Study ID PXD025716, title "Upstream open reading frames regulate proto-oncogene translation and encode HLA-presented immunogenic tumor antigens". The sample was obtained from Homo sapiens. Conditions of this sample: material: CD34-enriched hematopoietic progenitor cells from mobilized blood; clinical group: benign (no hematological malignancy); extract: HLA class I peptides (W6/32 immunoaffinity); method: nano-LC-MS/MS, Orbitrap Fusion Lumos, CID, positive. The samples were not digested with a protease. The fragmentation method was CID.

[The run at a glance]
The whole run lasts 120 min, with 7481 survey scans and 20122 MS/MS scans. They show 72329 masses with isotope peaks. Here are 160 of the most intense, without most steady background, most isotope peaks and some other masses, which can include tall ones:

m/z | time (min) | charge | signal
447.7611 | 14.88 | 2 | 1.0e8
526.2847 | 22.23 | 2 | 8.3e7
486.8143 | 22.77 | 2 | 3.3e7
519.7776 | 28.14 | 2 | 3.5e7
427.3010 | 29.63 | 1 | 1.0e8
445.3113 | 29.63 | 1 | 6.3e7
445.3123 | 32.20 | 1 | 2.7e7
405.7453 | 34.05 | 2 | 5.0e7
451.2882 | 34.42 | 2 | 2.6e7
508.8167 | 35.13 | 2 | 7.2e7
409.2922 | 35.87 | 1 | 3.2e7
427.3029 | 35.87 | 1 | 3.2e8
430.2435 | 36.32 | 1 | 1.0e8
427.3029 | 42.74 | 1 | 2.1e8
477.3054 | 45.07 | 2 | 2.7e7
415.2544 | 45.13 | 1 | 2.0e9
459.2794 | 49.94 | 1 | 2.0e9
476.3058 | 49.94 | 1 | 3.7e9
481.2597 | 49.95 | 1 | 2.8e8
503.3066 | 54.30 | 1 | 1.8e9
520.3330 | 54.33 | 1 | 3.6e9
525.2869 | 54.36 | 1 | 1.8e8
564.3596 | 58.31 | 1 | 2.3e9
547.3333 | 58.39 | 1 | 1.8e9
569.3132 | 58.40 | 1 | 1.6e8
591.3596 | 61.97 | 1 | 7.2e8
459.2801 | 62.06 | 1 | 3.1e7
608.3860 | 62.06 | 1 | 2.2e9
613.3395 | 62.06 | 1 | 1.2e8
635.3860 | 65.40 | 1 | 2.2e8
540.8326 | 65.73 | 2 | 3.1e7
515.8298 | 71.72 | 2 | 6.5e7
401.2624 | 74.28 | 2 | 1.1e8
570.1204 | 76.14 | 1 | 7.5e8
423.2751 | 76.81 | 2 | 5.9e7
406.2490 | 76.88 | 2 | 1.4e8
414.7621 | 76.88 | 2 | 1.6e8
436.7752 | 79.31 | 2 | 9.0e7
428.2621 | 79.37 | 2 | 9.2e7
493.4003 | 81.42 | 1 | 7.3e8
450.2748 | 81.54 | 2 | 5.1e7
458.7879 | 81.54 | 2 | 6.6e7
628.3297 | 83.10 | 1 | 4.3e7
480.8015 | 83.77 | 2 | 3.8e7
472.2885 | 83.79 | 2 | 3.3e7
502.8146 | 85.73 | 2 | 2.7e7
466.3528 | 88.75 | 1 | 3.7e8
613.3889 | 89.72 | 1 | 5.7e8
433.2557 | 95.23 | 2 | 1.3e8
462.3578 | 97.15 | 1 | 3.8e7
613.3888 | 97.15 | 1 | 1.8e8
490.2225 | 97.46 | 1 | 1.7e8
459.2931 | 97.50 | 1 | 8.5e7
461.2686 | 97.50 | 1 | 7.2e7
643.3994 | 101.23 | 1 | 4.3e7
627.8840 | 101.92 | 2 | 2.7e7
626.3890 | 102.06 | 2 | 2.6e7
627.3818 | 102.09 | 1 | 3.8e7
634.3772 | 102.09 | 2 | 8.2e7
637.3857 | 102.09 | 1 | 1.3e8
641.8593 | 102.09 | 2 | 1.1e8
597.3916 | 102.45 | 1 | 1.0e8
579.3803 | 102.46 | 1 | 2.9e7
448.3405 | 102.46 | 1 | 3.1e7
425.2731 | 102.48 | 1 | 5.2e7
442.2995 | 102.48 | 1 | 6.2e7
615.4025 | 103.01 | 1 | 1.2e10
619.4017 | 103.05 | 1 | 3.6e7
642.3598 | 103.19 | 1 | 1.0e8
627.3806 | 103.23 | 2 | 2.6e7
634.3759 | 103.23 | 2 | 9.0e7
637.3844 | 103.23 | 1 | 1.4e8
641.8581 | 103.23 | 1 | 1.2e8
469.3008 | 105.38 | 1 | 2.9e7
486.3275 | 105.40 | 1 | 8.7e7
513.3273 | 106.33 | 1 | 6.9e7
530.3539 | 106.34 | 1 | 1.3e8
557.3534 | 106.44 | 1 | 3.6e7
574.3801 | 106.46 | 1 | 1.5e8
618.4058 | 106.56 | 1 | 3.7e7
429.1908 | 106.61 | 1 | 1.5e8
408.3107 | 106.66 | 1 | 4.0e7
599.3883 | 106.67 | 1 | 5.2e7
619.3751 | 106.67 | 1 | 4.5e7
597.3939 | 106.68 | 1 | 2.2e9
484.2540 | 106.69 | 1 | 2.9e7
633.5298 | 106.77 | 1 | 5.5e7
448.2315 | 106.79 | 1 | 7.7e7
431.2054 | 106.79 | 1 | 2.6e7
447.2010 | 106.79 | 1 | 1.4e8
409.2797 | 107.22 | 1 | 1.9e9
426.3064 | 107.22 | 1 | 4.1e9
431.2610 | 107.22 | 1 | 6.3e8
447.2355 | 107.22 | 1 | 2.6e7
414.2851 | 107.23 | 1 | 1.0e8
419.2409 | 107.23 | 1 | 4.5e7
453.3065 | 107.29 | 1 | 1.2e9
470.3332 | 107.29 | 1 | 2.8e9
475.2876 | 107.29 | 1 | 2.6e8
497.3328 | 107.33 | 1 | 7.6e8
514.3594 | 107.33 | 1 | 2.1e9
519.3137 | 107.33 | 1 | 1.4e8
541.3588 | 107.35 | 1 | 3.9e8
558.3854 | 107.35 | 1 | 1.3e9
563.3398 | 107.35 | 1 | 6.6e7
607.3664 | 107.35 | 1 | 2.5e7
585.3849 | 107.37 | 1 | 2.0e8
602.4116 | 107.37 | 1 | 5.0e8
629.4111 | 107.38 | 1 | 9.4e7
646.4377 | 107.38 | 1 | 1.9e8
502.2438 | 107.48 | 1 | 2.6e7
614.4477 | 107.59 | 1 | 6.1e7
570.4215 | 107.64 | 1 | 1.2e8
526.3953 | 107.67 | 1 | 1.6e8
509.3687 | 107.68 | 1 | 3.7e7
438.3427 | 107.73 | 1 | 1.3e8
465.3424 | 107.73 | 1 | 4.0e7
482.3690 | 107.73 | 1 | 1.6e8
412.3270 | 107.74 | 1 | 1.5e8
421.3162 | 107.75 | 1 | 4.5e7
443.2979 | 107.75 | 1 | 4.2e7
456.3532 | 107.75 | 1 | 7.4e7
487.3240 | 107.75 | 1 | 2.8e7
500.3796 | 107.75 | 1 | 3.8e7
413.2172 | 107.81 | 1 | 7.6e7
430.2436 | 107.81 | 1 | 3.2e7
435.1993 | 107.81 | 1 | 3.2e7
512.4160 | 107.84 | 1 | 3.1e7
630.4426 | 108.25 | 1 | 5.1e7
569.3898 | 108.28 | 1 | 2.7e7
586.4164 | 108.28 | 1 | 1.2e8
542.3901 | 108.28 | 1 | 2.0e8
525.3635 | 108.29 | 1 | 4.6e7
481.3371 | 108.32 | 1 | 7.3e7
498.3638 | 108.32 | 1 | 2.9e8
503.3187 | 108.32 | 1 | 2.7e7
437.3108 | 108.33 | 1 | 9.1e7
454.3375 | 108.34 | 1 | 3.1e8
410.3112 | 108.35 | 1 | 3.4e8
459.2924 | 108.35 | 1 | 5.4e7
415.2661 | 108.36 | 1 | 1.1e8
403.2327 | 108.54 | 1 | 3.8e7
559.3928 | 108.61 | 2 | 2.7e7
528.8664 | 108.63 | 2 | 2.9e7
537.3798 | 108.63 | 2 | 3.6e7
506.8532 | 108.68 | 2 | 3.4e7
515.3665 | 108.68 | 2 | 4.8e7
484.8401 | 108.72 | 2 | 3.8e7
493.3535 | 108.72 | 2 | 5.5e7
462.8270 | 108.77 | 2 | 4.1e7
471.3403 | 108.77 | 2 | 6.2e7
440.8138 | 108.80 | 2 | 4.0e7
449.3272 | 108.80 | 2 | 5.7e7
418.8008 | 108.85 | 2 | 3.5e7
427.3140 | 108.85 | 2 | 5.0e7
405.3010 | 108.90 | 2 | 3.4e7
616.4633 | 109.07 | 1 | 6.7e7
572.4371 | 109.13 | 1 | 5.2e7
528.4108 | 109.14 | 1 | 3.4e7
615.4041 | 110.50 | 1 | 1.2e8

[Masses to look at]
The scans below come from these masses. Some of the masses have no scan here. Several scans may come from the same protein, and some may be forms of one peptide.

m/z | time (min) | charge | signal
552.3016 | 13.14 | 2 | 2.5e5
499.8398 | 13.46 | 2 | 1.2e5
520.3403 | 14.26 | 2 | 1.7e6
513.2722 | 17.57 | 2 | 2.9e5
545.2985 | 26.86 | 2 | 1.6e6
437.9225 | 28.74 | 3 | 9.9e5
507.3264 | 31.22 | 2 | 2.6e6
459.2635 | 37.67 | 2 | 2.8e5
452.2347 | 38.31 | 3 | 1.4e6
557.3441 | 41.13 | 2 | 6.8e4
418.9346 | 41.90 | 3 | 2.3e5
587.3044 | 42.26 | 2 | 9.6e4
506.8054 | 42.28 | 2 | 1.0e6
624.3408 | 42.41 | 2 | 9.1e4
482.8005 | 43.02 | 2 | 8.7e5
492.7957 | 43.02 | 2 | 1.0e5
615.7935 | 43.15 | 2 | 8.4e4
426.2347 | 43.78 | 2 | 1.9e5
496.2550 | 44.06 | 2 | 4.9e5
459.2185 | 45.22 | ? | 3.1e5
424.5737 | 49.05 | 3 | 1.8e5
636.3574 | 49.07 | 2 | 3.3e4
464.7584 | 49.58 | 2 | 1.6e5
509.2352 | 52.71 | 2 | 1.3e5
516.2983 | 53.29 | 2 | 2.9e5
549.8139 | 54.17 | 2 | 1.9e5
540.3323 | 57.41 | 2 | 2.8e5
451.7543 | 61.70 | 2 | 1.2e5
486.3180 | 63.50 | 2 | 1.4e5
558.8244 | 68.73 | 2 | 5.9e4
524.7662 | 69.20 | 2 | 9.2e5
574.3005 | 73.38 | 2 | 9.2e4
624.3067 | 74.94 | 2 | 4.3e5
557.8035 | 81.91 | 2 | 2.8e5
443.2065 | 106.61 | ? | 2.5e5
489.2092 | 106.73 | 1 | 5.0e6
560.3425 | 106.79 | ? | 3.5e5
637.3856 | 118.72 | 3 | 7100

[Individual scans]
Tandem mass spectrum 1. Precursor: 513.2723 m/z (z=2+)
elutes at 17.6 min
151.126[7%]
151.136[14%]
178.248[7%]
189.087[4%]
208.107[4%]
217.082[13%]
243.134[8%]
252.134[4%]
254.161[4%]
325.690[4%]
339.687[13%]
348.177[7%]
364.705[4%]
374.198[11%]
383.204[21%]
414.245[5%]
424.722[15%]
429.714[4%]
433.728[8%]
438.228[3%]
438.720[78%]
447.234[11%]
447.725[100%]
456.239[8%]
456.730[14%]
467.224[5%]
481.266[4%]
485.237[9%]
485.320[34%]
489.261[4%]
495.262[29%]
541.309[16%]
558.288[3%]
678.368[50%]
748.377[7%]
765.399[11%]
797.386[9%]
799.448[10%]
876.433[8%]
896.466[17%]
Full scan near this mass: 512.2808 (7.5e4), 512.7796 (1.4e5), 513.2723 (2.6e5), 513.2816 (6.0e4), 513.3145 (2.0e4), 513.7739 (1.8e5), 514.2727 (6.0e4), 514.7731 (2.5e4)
Best candidate: SPRSLHSEL (prob. 0.99)
Protein: E3 ubiquitin-protein ligase RING1 (RING1, Q06587) (or a close relative)
Peak identities: 447.725 b8^2+ | 438.720 b8-18^2+ | 678.368 b6 | 383.204 b7^2+ | 541.309 b5 | 339.687 b6^2+ | 217.082 internal SE | 374.198 b7-18^2+ | 765.399 b7 | 485.237 y4 | 876.433 b8-18 | 243.134 y2-18 | 348.177 y3 | 748.377 b7-17 | 467.224 y4-18 | 189.087 internal SE-28 | 254.161 internal PR

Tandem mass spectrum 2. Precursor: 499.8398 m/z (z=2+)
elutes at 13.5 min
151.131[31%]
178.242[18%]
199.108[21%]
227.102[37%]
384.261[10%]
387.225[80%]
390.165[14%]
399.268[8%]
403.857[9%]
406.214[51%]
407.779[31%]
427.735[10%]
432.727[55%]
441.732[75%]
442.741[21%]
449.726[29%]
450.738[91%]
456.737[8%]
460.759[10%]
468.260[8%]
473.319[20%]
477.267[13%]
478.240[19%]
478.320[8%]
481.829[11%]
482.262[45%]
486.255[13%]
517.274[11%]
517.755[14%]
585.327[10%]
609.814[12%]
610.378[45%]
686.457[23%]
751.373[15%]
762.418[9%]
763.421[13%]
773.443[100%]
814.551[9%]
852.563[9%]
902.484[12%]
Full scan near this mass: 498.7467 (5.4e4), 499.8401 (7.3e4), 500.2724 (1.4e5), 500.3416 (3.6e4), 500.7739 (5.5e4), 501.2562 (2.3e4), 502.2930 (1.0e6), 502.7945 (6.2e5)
Best candidate: ALKAKVIQK (prob. 0.90)
Protein: Trinucleotide repeat-containing gene 18 protein (TNRC18, O15417)
Peak identities: 407.779 y7^2+ | 686.457 y6 | 384.261 b4 | 852.563 b8 | 814.551 y7 | 399.268 y7-17^2+

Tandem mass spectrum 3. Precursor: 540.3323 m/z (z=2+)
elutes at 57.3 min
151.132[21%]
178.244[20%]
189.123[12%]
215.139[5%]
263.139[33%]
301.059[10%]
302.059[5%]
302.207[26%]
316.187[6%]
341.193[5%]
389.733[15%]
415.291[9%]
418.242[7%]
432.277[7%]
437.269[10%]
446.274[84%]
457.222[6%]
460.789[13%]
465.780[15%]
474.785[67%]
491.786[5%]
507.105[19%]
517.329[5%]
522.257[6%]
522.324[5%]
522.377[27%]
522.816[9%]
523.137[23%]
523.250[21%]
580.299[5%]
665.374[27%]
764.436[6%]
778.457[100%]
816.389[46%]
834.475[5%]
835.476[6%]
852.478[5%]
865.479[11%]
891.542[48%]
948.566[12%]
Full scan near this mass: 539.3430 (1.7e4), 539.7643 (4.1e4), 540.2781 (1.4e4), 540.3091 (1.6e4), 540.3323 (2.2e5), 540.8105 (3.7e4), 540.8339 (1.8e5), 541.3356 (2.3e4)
Best candidate: SPRPNIILGL (prob. 0.99)
Protein: Death-inducer obliterator 1 (DIDO1, Q9BTC0)
Peak identities: 778.457 b7 | 446.274 b8^2+ | 474.785 b9^2+ | 891.542 b8 | 665.374 b6 | 302.207 y3 | 465.780 b9-18^2+ | 389.733 b7^2+ | 189.123 y2 | 948.566 b9 | 437.269 b8-18^2+ | 415.291 y4 | 341.193 b3

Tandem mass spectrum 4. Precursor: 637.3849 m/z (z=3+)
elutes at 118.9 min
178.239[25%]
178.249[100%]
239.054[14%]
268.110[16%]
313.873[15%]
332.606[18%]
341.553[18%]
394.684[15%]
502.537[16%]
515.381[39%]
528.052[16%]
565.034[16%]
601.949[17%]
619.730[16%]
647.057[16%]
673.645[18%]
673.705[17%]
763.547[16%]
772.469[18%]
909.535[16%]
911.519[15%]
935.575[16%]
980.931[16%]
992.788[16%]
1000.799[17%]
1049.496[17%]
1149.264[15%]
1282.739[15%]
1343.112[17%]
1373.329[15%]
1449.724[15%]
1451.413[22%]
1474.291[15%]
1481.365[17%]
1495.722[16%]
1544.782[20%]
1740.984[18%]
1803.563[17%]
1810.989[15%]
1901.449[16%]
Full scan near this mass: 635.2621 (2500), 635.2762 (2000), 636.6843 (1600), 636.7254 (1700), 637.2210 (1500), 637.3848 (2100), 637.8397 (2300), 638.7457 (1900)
Best candidate: unidentified

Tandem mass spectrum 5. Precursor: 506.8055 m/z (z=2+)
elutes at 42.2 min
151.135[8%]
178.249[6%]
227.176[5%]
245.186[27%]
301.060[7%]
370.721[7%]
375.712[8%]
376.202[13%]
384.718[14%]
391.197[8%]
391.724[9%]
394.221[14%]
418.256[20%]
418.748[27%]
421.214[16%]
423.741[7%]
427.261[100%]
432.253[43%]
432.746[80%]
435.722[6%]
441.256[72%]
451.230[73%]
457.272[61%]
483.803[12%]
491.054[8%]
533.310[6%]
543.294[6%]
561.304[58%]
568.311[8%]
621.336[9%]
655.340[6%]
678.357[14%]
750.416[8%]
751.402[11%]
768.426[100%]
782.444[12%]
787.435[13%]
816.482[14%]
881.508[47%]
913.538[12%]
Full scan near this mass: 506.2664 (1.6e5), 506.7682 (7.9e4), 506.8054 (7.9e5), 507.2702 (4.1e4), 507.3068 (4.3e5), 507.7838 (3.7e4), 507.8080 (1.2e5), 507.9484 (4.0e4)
Best candidate: VPKENSLIL (prob. 0.99)
Protein: THO complex subunit 6 (THOC6, Q86W42)
Peak identities: 768.426 b7 | 432.746 b8-17^2+ | 441.256 b8^2+ | 457.272 y8^2+ | 881.508 b8 | 432.253 b8-18^2+ | 245.186 y2 | 384.718 b7^2+ | 816.482 y7 | 376.202 b7-17^2+ | 913.538 y8 | 751.402 b7-17 | 375.712 b7-18^2+ | 750.416 b7-18 | 568.311 b5 | 655.340 b6 | 227.176 y2-18
Further peaks fit a co-eluting peptide: GLYGGLPPTH, charge 2, m/z 506.27; its peaks: 391.197 b4 | 451.230 y4 | 561.304 b6 | 621.336 y6 | 678.357 y7

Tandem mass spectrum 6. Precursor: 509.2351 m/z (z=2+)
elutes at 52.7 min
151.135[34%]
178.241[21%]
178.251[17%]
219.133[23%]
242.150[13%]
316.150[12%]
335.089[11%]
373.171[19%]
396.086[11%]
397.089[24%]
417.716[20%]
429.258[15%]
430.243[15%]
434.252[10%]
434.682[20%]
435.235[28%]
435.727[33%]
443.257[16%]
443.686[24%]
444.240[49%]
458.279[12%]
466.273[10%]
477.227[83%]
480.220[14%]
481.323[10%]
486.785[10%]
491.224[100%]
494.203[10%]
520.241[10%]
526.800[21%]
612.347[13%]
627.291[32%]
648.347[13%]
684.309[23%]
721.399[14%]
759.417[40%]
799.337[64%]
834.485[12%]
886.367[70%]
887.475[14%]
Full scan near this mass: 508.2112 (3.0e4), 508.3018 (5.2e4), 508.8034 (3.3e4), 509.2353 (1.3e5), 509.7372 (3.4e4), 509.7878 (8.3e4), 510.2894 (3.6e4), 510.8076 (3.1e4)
Best candidate: [Gln->pyro-Glu]-QPRDFGDSL (prob. 0.98)
Protein: Intermembrane lipid transfer protein VPS13C (VPS13C, Q709C8)
Peak identities: 886.367 b8 | 799.337 b7 | 627.291 b5 | 443.686 b8^2+ | 219.133 y2 | 684.309 b6 | 434.682 b8-18^2+ | 373.171 y4-18 | 480.220 b4 | 316.150 y3-18 | 520.241 y5-18
Further peaks fit a co-eluting peptide: SPLSRAFQL, charge 2, m/z 509.79; its peaks: 612.347 b6 | 721.399 y6 | 759.417 b7 | 834.485 y7 | 887.475 b8

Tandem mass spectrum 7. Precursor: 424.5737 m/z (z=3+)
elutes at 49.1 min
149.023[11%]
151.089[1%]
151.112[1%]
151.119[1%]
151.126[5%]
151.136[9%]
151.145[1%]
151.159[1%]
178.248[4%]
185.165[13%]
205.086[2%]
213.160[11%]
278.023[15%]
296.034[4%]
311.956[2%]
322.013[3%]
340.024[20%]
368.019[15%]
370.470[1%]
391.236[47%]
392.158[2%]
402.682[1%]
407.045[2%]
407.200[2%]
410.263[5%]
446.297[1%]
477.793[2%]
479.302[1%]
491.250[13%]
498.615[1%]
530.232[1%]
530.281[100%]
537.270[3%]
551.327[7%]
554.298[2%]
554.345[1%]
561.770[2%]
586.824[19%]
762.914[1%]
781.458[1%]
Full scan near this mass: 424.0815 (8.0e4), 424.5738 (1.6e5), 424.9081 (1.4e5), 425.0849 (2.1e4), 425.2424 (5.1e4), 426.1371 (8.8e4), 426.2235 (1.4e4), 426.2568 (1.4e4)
Best candidate: VIYDVKYLMK (prob. 0.99)
Protein: CCR4-NOT transcription complex subunit 7 (CNOT7, Q9UIV1)
Peak identities: 530.281 y8^2+ | 391.236 y3 | 586.824 y9^2+ | 491.250 b4 | 185.165 a2 | 213.160 b2 | 537.270 y4-17 | 554.298 y4 | 781.458 y6

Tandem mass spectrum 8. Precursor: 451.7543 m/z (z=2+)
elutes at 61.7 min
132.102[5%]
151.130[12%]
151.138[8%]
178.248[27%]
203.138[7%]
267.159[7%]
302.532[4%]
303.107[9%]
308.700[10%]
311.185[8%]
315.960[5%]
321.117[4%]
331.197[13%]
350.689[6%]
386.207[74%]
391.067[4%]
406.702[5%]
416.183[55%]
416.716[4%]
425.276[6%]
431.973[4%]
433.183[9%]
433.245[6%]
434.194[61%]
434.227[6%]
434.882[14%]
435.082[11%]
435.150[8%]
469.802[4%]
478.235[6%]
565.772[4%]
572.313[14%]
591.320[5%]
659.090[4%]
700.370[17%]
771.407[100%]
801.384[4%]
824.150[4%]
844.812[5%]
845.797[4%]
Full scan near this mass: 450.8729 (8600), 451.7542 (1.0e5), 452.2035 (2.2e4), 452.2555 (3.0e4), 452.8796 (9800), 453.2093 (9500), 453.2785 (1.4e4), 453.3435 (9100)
Best candidate: TPLLM[Oxidation]QAL (prob. 0.99)
Protein: HLA class II histocompatibility antigen gamma chain (CD74, P04233)
Peak identities: 771.407 b7 | 700.370 b6 | 572.313 b5 | 331.197 y3 | 203.138 y2 | 478.235 y4 | 425.276 b4 | 132.102 y1 | 591.320 y5

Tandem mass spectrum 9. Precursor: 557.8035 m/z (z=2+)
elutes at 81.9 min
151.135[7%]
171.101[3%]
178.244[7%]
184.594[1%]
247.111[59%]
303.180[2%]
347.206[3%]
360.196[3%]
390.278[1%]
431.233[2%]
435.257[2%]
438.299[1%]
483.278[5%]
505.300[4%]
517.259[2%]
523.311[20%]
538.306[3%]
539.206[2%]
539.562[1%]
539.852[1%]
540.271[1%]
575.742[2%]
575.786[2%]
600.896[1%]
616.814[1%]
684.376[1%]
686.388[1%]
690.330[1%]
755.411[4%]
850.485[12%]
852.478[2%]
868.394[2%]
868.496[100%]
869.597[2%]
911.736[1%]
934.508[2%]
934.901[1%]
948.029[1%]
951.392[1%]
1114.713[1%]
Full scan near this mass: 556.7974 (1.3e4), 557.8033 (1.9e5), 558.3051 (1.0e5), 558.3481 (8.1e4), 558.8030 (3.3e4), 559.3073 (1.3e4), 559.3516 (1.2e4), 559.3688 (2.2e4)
Best candidate: TPLLMQALPM (prob. 0.90)
Protein: HLA class II histocompatibility antigen gamma chain (CD74, P04233)
Peak identities: 868.496 b8 | 247.111 y2 | 850.485 b8-18 | 755.411 b7 | 360.196 y3 | 538.306 b5-18 | 431.233 y4 | 690.330 y6 | 684.376 b6

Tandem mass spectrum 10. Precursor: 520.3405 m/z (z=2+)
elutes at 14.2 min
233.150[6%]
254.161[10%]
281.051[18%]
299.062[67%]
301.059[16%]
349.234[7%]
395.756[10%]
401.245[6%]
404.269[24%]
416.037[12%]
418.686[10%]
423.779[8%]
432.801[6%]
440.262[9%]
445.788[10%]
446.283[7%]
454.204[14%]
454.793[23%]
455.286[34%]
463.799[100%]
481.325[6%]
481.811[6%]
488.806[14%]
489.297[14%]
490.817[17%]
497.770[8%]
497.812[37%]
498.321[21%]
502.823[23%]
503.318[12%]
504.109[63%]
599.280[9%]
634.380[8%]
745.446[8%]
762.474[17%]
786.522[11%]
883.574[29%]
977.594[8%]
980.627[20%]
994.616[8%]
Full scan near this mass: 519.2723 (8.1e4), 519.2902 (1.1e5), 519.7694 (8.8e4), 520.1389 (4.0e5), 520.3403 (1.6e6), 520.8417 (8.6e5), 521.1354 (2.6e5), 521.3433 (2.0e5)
Best candidate: RPLRVVATK (prob. 0.60); else RPLRGLLKS (prob. 0.30)
Different peptides fit this precursor.
Protein: Protein THEMIS2 (THEMIS2, Q5TEJ8), if the peptide is right
Peak identities for the first candidate: 883.574 y8 | 786.522 y7 | 254.161 b2 | 349.234 b3-18 | 401.245 y4-17

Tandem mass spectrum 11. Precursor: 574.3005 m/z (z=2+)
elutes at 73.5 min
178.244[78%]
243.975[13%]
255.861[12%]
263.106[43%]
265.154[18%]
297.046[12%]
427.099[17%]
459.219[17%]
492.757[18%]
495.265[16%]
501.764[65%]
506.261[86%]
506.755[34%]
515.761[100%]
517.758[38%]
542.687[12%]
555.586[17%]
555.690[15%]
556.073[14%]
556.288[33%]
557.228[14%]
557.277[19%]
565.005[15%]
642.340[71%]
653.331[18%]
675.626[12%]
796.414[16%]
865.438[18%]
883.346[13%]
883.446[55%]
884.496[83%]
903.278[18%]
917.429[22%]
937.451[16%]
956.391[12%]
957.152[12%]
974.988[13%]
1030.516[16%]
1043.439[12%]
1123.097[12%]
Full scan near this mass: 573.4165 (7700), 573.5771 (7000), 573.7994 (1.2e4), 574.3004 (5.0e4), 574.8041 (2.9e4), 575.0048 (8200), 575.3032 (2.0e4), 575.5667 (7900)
Best candidate: LPFHFPGSFV (prob. 0.99)
Protein: Protein THEMIS2 (THEMIS2, Q5TEJ8)
Peak identities: 515.761 b9^2+ | 506.261 y5 | 642.340 b5 | 883.446 b8 | 517.758 y9^2+ | 506.755 b9-18^2+ | 265.154 y2 | 653.331 y6 | 865.438 b8-18 | 1030.516 b9 | 796.414 b7 | 937.451 y8

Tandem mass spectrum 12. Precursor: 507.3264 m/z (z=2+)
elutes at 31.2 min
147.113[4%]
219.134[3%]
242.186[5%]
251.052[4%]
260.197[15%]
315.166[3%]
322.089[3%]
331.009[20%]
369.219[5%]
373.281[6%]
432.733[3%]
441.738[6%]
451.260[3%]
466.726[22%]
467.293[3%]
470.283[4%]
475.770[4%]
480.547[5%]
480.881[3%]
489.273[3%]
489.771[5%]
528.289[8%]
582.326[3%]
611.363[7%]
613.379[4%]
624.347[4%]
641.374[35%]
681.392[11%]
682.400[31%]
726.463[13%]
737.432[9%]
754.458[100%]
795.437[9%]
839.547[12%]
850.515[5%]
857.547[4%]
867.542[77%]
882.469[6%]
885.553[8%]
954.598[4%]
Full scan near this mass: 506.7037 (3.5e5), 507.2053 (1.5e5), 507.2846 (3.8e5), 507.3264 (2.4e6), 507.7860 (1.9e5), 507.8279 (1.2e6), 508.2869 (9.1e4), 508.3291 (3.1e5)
Best candidate: RLGNSLLLK (prob. 0.99)
Protein: Cleavage and polyadenylation specificity factor subunit 1 (CPSF1, Q10570)
Peak identities: 754.458 b7 | 867.542 b8 | 641.374 b6 | 260.197 y2 | 726.463 a7 | 839.547 a8 | 737.432 b7-17 | 528.289 b5 | 373.281 y3 | 369.219 b7-17^2+ | 850.515 b8-17 | 242.186 y2-18 | 147.113 y1 | 857.547 y8 | 613.379 a6 | 624.347 b6-17 | 315.166 internal NSL

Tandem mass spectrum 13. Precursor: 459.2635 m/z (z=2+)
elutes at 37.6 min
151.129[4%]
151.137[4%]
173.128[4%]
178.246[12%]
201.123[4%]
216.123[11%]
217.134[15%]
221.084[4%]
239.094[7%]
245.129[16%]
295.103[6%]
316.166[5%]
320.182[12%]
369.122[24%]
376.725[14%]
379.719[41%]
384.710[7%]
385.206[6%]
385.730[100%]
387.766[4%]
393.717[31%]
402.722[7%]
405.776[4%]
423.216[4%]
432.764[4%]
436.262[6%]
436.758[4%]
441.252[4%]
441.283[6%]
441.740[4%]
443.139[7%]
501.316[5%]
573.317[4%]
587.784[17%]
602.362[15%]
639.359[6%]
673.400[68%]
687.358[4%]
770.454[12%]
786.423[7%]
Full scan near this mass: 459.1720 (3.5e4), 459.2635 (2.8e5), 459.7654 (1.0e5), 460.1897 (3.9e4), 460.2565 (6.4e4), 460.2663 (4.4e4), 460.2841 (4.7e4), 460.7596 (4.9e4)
Best candidate: FPATRNVL (prob. 0.99)
Protein: ER membrane protein complex subunit 1 (EMC1, Q8N766)
Peak identities: 385.730 y7^2+ | 673.400 y6 | 393.717 b7^2+ | 245.129 b2 | 602.362 y5 | 217.134 a2 | 376.725 y7-18^2+ | 770.454 y7 | 384.710 b7-18^2+ | 786.423 b7 | 385.206 b7-17^2+ | 639.359 internal PATRNV | 316.166 b3 | 501.316 y4 | 573.317 b5 | 687.358 b6

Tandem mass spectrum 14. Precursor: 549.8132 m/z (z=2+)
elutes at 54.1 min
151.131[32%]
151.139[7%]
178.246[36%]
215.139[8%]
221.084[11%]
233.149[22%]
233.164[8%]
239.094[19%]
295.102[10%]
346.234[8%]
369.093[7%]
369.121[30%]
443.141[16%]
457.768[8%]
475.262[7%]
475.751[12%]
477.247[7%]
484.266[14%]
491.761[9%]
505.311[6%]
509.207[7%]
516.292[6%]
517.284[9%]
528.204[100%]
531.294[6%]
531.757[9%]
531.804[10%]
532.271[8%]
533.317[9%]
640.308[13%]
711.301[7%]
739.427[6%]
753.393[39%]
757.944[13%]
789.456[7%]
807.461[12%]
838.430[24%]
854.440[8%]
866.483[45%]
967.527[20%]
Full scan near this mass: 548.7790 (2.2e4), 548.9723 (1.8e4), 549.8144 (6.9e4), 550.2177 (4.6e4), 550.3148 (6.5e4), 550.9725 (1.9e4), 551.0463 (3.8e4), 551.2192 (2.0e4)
Best candidate: YKGQYILTL (prob. 0.99)
Protein: Histone acetyltransferase KAT5 (KAT5, Q92993)
Peak identities: 866.483 b7 | 753.393 b6 | 233.149 y2 | 967.527 b8 | 484.266 b8^2+ | 640.308 b5 | 475.751 b8-17^2+ | 807.461 y7 | 346.234 y3 | 215.139 y2-18 | 789.456 y7-18 | 477.247 b4 | 475.262 b8-18^2+

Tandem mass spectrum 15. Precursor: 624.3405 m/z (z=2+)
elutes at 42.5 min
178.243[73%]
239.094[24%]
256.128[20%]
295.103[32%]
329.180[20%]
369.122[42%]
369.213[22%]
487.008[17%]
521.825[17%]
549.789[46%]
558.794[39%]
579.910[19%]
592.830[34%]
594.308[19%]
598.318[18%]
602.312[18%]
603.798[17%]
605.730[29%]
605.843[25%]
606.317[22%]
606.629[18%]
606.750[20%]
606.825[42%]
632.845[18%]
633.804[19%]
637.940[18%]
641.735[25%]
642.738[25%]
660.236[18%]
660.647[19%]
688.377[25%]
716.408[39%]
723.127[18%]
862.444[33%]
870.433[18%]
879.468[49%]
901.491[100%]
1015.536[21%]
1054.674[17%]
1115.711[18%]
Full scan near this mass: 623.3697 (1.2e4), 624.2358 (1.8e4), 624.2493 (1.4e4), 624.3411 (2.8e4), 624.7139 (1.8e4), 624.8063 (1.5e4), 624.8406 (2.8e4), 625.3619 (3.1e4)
Best candidate: SPALYRNVNTL (prob. 0.99)
Protein: Cell division cycle-associated protein 2 (CDCA2, Q69YH5)
Peak identities: 901.491 b8 | 879.468 y7 | 549.789 b10-18^2+ | 716.408 y6 | 558.794 b10^2+ | 862.444 y7-17 | 688.377 b6 | 369.213 b4 | 1015.536 b9 | 256.128 b3 | 329.180 y3-18

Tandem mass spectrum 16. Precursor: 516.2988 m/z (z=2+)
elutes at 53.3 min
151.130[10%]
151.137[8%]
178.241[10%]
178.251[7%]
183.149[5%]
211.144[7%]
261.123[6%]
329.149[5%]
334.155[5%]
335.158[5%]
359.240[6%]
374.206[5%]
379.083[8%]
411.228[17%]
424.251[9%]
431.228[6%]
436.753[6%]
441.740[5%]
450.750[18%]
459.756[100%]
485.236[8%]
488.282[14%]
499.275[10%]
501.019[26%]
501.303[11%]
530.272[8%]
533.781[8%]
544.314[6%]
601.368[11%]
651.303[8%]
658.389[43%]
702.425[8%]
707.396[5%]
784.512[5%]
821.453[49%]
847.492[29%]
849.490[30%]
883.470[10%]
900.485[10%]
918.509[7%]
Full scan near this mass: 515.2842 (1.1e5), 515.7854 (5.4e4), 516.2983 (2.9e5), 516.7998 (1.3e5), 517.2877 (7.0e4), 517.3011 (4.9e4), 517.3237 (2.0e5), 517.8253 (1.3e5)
Best candidate: LPYGLERAI (prob. 0.99)
Protein: Peptidyl-prolyl cis-trans isomerase FKBP4 (FKBP4, Q02790)
Peak identities: 459.756 y8^2+ | 821.453 y7 | 658.389 y6 | 450.750 b8^2+ | 411.228 y7^2+ | 488.282 y4 | 601.368 y5 | 900.485 b8 | 883.470 b8-17 | 211.144 b2 | 918.509 y8 | 544.314 b5 | 431.228 b4 | 359.240 y3 | 261.123 internal PY | 183.149 a2 | 374.206 b3 | 441.740 b8-18^2+

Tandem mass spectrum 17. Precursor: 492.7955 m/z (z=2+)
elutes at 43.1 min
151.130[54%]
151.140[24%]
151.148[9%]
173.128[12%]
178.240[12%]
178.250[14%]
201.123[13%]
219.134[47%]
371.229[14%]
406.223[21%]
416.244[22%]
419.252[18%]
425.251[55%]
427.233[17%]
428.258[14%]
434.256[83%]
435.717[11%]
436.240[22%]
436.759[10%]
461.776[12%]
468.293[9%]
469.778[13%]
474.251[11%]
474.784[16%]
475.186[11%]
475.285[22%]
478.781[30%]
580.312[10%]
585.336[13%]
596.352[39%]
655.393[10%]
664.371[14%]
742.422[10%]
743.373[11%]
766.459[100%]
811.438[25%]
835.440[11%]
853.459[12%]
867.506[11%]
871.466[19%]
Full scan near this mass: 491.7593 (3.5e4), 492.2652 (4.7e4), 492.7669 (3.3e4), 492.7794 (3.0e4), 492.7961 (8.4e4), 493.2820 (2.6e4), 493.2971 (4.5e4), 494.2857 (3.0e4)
Best candidate: TPRIQGLTV (prob. 0.98)
Protein: Cytoplasmic dynein 1 heavy chain 1 (DYNC1H1, Q14204)
Peak identities: 766.459 b7 | 434.256 b8^2+ | 425.251 b8-18^2+ | 219.134 y2 | 596.352 b5 | 371.229 y4-18 | 201.123 y2-18 | 867.506 b8 | 468.293 b4

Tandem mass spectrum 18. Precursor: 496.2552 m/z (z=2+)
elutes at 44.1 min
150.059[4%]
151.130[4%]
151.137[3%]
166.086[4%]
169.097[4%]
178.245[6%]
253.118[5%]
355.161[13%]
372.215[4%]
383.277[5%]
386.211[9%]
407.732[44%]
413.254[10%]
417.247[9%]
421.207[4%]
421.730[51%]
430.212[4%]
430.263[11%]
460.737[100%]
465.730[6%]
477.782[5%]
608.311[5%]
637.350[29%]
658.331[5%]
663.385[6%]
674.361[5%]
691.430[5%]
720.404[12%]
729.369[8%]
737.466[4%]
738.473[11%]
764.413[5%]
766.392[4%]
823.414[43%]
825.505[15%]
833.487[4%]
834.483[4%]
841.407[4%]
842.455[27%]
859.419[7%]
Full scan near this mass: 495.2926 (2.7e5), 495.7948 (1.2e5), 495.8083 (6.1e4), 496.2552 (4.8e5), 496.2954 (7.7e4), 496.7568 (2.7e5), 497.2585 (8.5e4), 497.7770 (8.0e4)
Best candidate: APGEFRAIM (prob. 0.99)
Protein: Double-stranded RNA-specific adenosine deaminase (ADAR, P55265)
Peak identities: 460.737 y8^2+ | 421.730 b8^2+ | 823.414 y7 | 637.350 y5 | 842.455 b8 | 355.161 b4 | 729.369 b7 | 658.331 b6 | 766.392 y6 | 150.059 y1 | 169.097 b2

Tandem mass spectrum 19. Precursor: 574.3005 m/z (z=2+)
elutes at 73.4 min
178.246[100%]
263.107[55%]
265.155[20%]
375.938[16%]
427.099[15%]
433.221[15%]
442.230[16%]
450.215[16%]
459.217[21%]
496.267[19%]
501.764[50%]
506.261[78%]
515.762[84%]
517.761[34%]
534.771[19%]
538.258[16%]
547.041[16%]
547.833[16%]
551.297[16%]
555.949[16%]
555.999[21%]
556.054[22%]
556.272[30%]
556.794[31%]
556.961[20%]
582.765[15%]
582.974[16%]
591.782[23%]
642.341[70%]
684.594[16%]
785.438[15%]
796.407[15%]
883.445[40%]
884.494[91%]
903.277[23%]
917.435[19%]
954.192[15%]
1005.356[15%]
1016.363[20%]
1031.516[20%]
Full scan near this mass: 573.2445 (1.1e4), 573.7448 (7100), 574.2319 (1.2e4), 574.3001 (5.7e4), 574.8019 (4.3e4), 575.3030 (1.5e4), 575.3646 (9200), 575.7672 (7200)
The same precursor as scan 11 and at about the same time. The peaks in common include scan 11's b5, b7, b8, b9^2+, y2, y5 and y9^2+.
Best candidate: LPFHFPGSFV (prob. 0.98)
Protein: Protein THEMIS2 (THEMIS2, Q5TEJ8)
Peak identities: 515.762 b9^2+ | 506.261 y5 | 642.341 b5 | 883.445 b8 | 517.761 y9^2+ | 265.155 y2 | 442.230 b8^2+ | 796.407 b7 | 433.221 b8-18^2+

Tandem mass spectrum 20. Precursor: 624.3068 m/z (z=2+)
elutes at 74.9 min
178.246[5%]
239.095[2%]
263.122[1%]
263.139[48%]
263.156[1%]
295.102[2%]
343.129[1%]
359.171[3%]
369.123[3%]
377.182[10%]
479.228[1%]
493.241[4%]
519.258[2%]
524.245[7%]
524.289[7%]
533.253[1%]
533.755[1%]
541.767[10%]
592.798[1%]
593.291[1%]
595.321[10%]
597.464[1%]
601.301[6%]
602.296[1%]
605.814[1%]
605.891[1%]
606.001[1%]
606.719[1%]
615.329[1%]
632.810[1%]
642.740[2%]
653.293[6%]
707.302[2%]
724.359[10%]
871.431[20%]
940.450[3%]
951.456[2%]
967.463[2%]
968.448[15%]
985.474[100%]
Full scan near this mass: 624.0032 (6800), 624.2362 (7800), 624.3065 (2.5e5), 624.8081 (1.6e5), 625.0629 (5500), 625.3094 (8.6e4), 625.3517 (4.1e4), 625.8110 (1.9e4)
Best candidate: APQGGLAEFNPF (prob. 0.99)
Protein: Secretory carrier-associated membrane protein 2 (SCAMP2, O15127)
Peak identities: 985.474 b10 | 263.139 y2 | 871.431 b9 | 968.448 b10-17 | 595.321 b7 | 724.359 b8 | 377.182 y3 | 524.245 y4 | 653.293 y5 | 359.171 y3-18 | 967.463 b10-18 | 707.302 y6-17 | 951.456 y9

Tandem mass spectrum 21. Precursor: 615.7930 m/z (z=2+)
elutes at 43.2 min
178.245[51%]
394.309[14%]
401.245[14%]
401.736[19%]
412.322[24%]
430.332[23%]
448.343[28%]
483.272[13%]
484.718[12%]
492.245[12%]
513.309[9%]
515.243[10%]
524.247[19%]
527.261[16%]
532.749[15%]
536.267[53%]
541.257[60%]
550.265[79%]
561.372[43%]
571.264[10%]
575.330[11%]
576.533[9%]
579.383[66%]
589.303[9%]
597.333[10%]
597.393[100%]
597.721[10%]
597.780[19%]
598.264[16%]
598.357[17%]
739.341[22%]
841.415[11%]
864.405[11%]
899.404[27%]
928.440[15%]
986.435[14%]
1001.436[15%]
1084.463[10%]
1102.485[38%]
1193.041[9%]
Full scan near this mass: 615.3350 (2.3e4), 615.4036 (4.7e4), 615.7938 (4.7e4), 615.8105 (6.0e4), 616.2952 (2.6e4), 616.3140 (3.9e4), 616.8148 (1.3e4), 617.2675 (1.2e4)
Best candidate: KTFDTTFSHF (prob. 0.90)
Protein: Nuclear receptor subfamily 1 group I member 2 (NR1I2, O75469)
Peak identities: 1102.485 y9 | 739.341 y6 | 524.247 b9-18^2+ | 1001.436 y8 | 928.440 b8 | 492.245 b4 | 841.415 b7

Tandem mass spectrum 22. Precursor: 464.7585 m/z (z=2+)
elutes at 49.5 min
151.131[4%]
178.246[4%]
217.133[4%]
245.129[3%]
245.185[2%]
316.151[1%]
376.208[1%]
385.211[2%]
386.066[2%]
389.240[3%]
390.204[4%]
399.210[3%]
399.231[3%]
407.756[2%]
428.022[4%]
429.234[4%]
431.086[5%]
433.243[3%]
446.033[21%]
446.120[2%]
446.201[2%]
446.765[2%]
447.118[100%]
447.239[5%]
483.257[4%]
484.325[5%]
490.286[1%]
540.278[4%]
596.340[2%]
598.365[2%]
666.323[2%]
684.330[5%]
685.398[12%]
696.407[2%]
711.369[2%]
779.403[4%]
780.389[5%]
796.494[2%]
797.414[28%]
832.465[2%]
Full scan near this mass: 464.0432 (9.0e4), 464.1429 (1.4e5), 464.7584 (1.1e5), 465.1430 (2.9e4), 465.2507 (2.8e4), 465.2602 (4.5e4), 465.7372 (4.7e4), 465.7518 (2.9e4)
Best candidate: LPNNTGSIL (prob. 0.65); else INPNTSGIL (prob. 0.30)
Different peptides fit this precursor.
Protein: Protein Jumonji (JARID2, Q92833), if the peptide is right
Peak identities for the first candidate: 797.414 b8 | 780.389 b8-17 | 684.330 b7 | 540.278 b5 | 779.403 b8-18 | 389.240 y4 | 245.185 y2 | 666.323 b7-18 | 490.286 y5

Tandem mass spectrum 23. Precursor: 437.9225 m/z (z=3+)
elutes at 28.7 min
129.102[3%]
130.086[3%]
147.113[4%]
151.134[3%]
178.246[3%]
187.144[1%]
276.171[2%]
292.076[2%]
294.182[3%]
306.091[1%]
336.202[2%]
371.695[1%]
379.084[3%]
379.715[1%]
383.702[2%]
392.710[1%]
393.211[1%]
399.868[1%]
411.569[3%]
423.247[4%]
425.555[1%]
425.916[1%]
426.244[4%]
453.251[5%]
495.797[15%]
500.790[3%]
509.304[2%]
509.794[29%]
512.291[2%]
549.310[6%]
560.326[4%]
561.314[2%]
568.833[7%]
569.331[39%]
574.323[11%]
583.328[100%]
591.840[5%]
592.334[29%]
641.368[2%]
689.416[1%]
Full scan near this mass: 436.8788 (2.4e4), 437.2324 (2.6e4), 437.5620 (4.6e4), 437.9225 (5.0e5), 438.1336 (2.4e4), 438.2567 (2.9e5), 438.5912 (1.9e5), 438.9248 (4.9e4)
Best candidate: GTIRSRSFIFK (prob. 0.99)
Protein: Dual adapter for phosphotyrosine and 3-phosphotyrosine and 3-phosphoinositide (DAPP1, Q9UN19)
Peak identities: 583.328 b10^2+ | 509.794 b9^2+ | 574.323 b10-18^2+ | 568.833 y9-17^2+ | 453.251 b8^2+ | 147.113 y1 | 500.790 b9-18^2+ | 129.102 y1-18 | 130.086 y1-17 | 294.182 y2 | 512.291 y8-17^2+ | 336.202 b6^2+ | 276.171 y2-18 | 641.368 y5 | 379.715 b7^2+

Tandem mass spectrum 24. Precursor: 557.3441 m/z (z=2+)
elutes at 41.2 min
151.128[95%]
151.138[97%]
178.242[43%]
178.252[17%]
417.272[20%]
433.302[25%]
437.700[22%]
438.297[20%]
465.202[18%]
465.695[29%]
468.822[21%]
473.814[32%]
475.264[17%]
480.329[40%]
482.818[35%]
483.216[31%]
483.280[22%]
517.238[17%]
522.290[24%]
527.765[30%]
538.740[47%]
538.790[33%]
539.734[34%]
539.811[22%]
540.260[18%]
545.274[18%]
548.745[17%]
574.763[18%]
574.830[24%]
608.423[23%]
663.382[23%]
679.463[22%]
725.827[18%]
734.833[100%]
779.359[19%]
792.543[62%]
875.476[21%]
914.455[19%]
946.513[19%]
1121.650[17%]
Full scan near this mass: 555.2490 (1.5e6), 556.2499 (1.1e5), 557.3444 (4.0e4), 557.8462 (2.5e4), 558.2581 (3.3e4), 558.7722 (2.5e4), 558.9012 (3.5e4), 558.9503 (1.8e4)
Best candidate: RPLLKAITAM (prob. 0.99)
Protein: Probable ATP-dependent RNA helicase DDX27 (DDX27, Q96GQ7)
Peak identities: 792.543 b7 | 480.329 b4 | 482.818 b9^2+ | 473.814 b9-18^2+ | 608.423 b5 | 679.463 b6 | 438.297 b8-18^2+

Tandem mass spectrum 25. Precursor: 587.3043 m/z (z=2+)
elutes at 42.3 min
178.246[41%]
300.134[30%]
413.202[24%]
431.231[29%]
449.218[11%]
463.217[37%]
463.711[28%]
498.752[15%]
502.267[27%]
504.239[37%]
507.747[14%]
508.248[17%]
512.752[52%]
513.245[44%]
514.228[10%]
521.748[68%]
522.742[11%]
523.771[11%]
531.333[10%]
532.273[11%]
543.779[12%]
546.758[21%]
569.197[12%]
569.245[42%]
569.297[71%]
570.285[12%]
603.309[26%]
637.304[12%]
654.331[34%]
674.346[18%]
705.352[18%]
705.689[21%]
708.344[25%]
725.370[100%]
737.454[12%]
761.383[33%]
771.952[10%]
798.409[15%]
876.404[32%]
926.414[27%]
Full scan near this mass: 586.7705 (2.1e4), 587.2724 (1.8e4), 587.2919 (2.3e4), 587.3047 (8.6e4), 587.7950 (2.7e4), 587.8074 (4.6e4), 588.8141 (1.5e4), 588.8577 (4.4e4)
Best candidate: unknown
Seems to contain ions of: SPLDSAARDEL, charge 2, m/z 587.29; its peaks: 413.202 b4 | 532.273 y4 | 603.309 y5 | 674.346 y6 | 761.383 y7 | 798.409 b8 | 876.404 y8

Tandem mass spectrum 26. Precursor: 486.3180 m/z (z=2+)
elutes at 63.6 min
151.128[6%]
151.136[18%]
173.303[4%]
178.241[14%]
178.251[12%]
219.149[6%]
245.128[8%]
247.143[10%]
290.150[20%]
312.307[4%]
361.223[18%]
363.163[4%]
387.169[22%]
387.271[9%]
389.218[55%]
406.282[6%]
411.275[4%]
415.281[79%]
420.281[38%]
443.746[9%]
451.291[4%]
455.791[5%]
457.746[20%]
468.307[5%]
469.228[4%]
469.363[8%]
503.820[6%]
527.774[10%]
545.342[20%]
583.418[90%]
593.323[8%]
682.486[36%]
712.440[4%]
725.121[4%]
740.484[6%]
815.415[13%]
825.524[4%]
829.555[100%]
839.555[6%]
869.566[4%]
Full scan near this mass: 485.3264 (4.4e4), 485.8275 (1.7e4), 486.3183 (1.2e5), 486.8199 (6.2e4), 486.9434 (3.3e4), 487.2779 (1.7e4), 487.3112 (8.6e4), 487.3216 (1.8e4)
Best candidate: AAFVPLLLK (prob. 0.99)
Protein: Condensin complex subunit 1 (NCAPD2, Q15021)
Peak identities: 829.555 y7 | 583.418 y5 | 415.281 y7^2+ | 389.218 b4 | 682.486 y6 | 290.150 b3 | 361.223 a4 | 247.143 internal FV | 219.149 internal FV-28 | 825.524 b8 | 712.440 b7

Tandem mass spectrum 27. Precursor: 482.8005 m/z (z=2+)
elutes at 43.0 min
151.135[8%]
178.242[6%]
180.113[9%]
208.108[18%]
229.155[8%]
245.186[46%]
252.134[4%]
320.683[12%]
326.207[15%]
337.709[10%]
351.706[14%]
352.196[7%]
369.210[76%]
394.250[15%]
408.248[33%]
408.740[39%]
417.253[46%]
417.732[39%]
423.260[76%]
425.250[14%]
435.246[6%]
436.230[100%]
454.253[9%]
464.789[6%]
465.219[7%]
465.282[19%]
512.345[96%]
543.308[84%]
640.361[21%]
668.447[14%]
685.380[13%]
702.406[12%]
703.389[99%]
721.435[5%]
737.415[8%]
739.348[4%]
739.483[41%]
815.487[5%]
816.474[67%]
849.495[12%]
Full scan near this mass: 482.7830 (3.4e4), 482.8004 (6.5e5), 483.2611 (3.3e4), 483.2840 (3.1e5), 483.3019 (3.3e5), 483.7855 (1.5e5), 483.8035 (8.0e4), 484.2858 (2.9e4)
Best candidate: QPARPGLLL (prob. 0.99)
Protein: Phosphoribosylformylglycinamidine synthase (PFAS, O15067)
Peak identities: 436.230 b4-17 | 703.389 b7-17 | 512.345 y5 | 816.474 b8-17 | 417.253 b8^2+ | 245.186 y2 | 739.483 y7 | 408.740 b8-17^2+ | 408.248 b8-18^2+ | 208.108 b2-18 | 351.706 b7-18^2+ | 668.447 y6 | 702.406 b7-18 | 352.196 b7-17^2+ | 435.246 b4-18 | 815.487 b8-18
Further peaks fit a co-eluting peptide: MIRAAPPPL, charge 2, m/z 483.28; its peaks: 229.155 y2 | 326.207 y3 | 423.260 y4 | 543.308 b5 | 640.361 b6 | 721.435 y7 | 737.415 b7

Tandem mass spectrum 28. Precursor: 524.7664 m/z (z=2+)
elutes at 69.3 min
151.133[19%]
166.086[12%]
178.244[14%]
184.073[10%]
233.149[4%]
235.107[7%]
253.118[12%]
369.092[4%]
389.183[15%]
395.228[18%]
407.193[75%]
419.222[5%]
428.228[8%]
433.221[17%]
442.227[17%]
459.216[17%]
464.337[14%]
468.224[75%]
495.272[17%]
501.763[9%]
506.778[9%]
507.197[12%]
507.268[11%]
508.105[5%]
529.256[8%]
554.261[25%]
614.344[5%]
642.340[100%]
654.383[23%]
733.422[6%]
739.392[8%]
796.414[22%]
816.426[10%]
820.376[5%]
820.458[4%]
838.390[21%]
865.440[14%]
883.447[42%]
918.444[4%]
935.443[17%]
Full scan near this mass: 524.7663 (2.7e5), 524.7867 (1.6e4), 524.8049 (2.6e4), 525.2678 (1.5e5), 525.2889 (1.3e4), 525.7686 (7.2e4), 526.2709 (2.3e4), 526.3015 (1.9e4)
Relative to scan 11, this peptide measures about 99.07 Da lighter. Recurring here: scan 11's b5, b7 and b8. Moved by the same mass, divided by the ion's charge: scan 11's y2 to 166.086 (y1 here), y5 to 407.193 (y4 here), y6 to 554.261 (y5 here), y8 to 838.390 (y7 here), y9^2+ to 468.224 (y8^2+ here).
Best candidate: LPFHFPGSF (prob. 0.99)
Protein: Protein THEMIS2 (THEMIS2, Q5TEJ8)
Peak identities: 642.340 b5 | 407.193 y4 | 468.224 y8^2+ | 883.447 b8 | 554.261 y5 | 796.414 b7 | 838.390 y7 | 935.443 y8 | 442.227 b8^2+ | 433.221 b8-18^2+ | 459.216 y8-18^2+ | 495.272 b4 | 389.183 y4-18 | 865.440 b8-18 | 253.118 y2 | 166.086 y1 | 739.392 b6 | 529.256 internal PFHF | 235.107 y2-18 | 614.344 a5 | 820.376 y7-18

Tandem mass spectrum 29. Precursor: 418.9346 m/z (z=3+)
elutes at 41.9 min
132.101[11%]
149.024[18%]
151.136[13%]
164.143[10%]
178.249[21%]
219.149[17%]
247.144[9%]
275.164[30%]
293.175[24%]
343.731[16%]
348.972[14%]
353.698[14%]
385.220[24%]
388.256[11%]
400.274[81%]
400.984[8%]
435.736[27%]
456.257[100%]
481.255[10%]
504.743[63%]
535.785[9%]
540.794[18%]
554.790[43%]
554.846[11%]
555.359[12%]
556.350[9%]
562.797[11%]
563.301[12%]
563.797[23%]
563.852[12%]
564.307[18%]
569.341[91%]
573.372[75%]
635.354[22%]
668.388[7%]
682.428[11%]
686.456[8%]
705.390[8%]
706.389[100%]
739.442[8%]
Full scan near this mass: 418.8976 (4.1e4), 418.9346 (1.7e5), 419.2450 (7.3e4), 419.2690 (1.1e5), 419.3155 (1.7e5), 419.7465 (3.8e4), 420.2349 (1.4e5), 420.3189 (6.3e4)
Best candidate: RLADLLGKIQK (prob. 0.99)
Protein: Cytoplasmic dynein 1 heavy chain 1 (DYNC1H1, Q14204)
Peak identities: 456.257 b4 | 569.341 b5 | 400.274 y7^2+ | 573.372 y5 | 343.731 y6^2+ | 682.428 b6 | 388.256 y3 | 554.846 b10^2+ | 556.350 y5-17 | 686.456 y6 | 739.442 b7

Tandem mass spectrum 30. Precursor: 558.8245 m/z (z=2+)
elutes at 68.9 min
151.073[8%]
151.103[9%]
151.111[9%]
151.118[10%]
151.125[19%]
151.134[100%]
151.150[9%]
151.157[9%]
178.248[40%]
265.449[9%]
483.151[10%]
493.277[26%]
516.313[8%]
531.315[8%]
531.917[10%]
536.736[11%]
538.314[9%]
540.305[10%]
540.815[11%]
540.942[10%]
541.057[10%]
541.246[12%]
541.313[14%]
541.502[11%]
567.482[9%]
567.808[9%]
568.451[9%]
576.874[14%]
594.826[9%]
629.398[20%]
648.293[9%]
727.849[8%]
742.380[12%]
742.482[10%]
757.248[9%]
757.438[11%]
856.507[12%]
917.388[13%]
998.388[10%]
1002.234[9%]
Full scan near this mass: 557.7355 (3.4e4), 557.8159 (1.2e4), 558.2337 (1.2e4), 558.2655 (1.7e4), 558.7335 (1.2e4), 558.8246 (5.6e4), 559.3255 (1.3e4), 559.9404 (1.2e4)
Best candidate: none found

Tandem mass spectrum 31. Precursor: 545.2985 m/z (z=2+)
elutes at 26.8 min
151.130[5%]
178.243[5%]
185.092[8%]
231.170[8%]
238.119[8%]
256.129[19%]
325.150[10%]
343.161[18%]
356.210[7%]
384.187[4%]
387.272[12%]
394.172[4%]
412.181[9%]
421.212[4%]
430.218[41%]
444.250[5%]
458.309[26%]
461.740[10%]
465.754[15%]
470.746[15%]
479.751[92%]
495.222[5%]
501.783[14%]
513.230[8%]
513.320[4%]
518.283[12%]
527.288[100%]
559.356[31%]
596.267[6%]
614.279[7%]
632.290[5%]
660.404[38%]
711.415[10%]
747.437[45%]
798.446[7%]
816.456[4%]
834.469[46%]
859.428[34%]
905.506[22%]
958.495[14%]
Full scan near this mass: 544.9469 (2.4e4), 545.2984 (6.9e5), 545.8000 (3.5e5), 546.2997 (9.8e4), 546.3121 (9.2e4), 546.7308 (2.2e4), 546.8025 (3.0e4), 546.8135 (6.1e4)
Best candidate: SPASSTTARVI (prob. 0.99)
Protein: PDZ and LIM domain protein 1 (PDLIM1, O00151)
Peak identities: 479.751 b10^2+ | 834.469 y8 | 747.437 y7 | 430.218 b9^2+ | 660.404 y6 | 859.428 b9 | 559.356 y5 | 458.309 y4 | 905.506 y9 | 256.129 b3 | 343.161 b4 | 470.746 b10-18^2+ | 958.495 b10 | 501.783 y10^2+ | 387.272 y3 | 325.150 b4-18 | 412.181 b5-18 | 238.119 b3-18 | 231.170 y2 | 513.230 b6-18 | 185.092 b2 | 614.279 b7-18 | 632.290 b7 | 444.250 y9-18^2+ | 816.456 y8-18 | 421.212 b9-18^2+

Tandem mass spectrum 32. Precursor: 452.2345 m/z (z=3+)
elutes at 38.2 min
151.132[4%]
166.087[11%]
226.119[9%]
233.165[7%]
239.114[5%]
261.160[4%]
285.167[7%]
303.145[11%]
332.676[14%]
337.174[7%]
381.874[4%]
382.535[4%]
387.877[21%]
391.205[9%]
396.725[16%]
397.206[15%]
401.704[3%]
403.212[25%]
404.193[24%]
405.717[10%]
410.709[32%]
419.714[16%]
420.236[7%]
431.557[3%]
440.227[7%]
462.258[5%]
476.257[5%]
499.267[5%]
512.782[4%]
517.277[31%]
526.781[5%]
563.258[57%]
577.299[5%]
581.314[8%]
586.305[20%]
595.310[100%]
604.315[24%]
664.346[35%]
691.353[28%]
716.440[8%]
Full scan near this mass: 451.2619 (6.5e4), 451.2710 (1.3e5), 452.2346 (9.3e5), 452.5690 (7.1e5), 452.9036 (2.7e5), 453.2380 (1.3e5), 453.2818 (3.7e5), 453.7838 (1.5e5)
Best candidate: RQYDKFLTHF (prob. 0.99)
Protein: F-box only protein 33 (FBXO33, Q7Z6M2)
Peak identities: 595.310 b9^2+ | 563.258 b4 | 664.346 y5 | 410.709 b6-18^2+ | 517.277 y4 | 691.353 b5 | 404.193 y3 | 586.305 b9-18^2+ | 419.714 b6^2+ | 396.725 y6^2+ | 332.676 y5^2+ | 303.145 y2 | 166.087 y1 | 233.165 internal FL-28 | 285.167 b2 | 337.174 b5-18^2+ | 420.236 a3 | 476.257 b7^2+ | 499.267 y4-18 | 526.781 b8^2+ | 239.114 internal TH | 261.160 internal FL

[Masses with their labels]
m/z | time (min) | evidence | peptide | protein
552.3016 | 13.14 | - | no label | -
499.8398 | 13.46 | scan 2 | ALKAKVIQK | TNRC18
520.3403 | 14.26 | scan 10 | RPLRVVATK (uncertain) | THEMIS2, if the peptide is right
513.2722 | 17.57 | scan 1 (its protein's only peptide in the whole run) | SPRSLHSEL | RING1 (or a close relative) (rests on one peptide)
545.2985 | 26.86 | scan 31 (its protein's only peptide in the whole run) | SPASSTTARVI | PDLIM1 (rests on one peptide)
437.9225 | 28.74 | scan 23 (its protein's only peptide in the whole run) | GTIRSRSFIFK | DAPP1 (rests on one peptide)
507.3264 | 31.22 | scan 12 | RLGNSLLLK | CPSF1
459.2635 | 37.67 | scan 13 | FPATRNVL | EMC1
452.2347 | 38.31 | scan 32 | RQYDKFLTHF | FBXO33
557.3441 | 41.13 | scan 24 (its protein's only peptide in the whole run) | RPLLKAITAM | DDX27 (rests on one peptide)
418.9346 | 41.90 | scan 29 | RLADLLGKIQK | DYNC1H1
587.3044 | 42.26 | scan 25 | no label | -
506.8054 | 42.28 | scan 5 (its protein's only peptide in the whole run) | VPKENSLIL | THOC6 (rests on one peptide)
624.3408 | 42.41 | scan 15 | SPALYRNVNTL | CDCA2
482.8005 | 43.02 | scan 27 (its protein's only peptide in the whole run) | QPARPGLLL | PFAS (rests on one peptide)
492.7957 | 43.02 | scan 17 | TPRIQGLTV | DYNC1H1
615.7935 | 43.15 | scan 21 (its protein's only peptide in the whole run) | KTFDTTFSHF | NR1I2 (rests on one peptide)
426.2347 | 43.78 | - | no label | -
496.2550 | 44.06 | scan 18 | APGEFRAIM | ADAR
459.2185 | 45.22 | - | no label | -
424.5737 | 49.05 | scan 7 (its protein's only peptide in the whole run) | VIYDVKYLMK | CNOT7 (rests on one peptide)
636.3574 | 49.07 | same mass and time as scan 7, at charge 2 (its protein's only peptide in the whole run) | VIYDVKYLMK | CNOT7 (rests on one peptide)
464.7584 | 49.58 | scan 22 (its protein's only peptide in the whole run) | LPNNTGSIL (uncertain) | JARID2, if the peptide is right (rests on one peptide)
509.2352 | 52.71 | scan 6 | [Gln->pyro-Glu]-QPRDFGDSL | VPS13C
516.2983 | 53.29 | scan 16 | LPYGLERAI | FKBP4
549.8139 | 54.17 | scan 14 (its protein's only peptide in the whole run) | YKGQYILTL | KAT5 (rests on one peptide)
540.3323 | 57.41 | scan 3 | SPRPNIILGL | DIDO1
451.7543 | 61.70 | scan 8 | TPLLM[Oxidation]QAL | CD74
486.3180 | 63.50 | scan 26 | AAFVPLLLK | NCAPD2
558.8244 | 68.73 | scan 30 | no label | -
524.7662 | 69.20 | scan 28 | LPFHFPGSF | THEMIS2
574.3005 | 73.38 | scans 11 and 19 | LPFHFPGSFV | THEMIS2
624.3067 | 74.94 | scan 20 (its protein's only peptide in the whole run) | APQGGLAEFNPF | SCAMP2 (rests on one peptide)
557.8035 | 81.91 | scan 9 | TPLLMQALPM | CD74
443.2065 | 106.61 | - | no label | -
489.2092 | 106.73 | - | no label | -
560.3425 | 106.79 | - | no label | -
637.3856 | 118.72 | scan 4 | no label | -

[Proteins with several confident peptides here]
- Scans 8 and 9: 2 peptides of HLA class II histocompatibility antigen gamma chain (CD74, P04233). These scans cover residues 111-120 of its 296 residues.
- Scans 11, 19 and 28: 2 peptides of Protein THEMIS2 (THEMIS2, Q5TEJ8). These scans cover residues 422-431 of its 643 residues. Scan 10 may belong here too.
- Scans 17 and 29: 2 peptides of Cytoplasmic dynein 1 heavy chain 1 (DYNC1H1, Q14204). These scans cover residues 1603-1613 and 3921-3929 of its 4646 residues.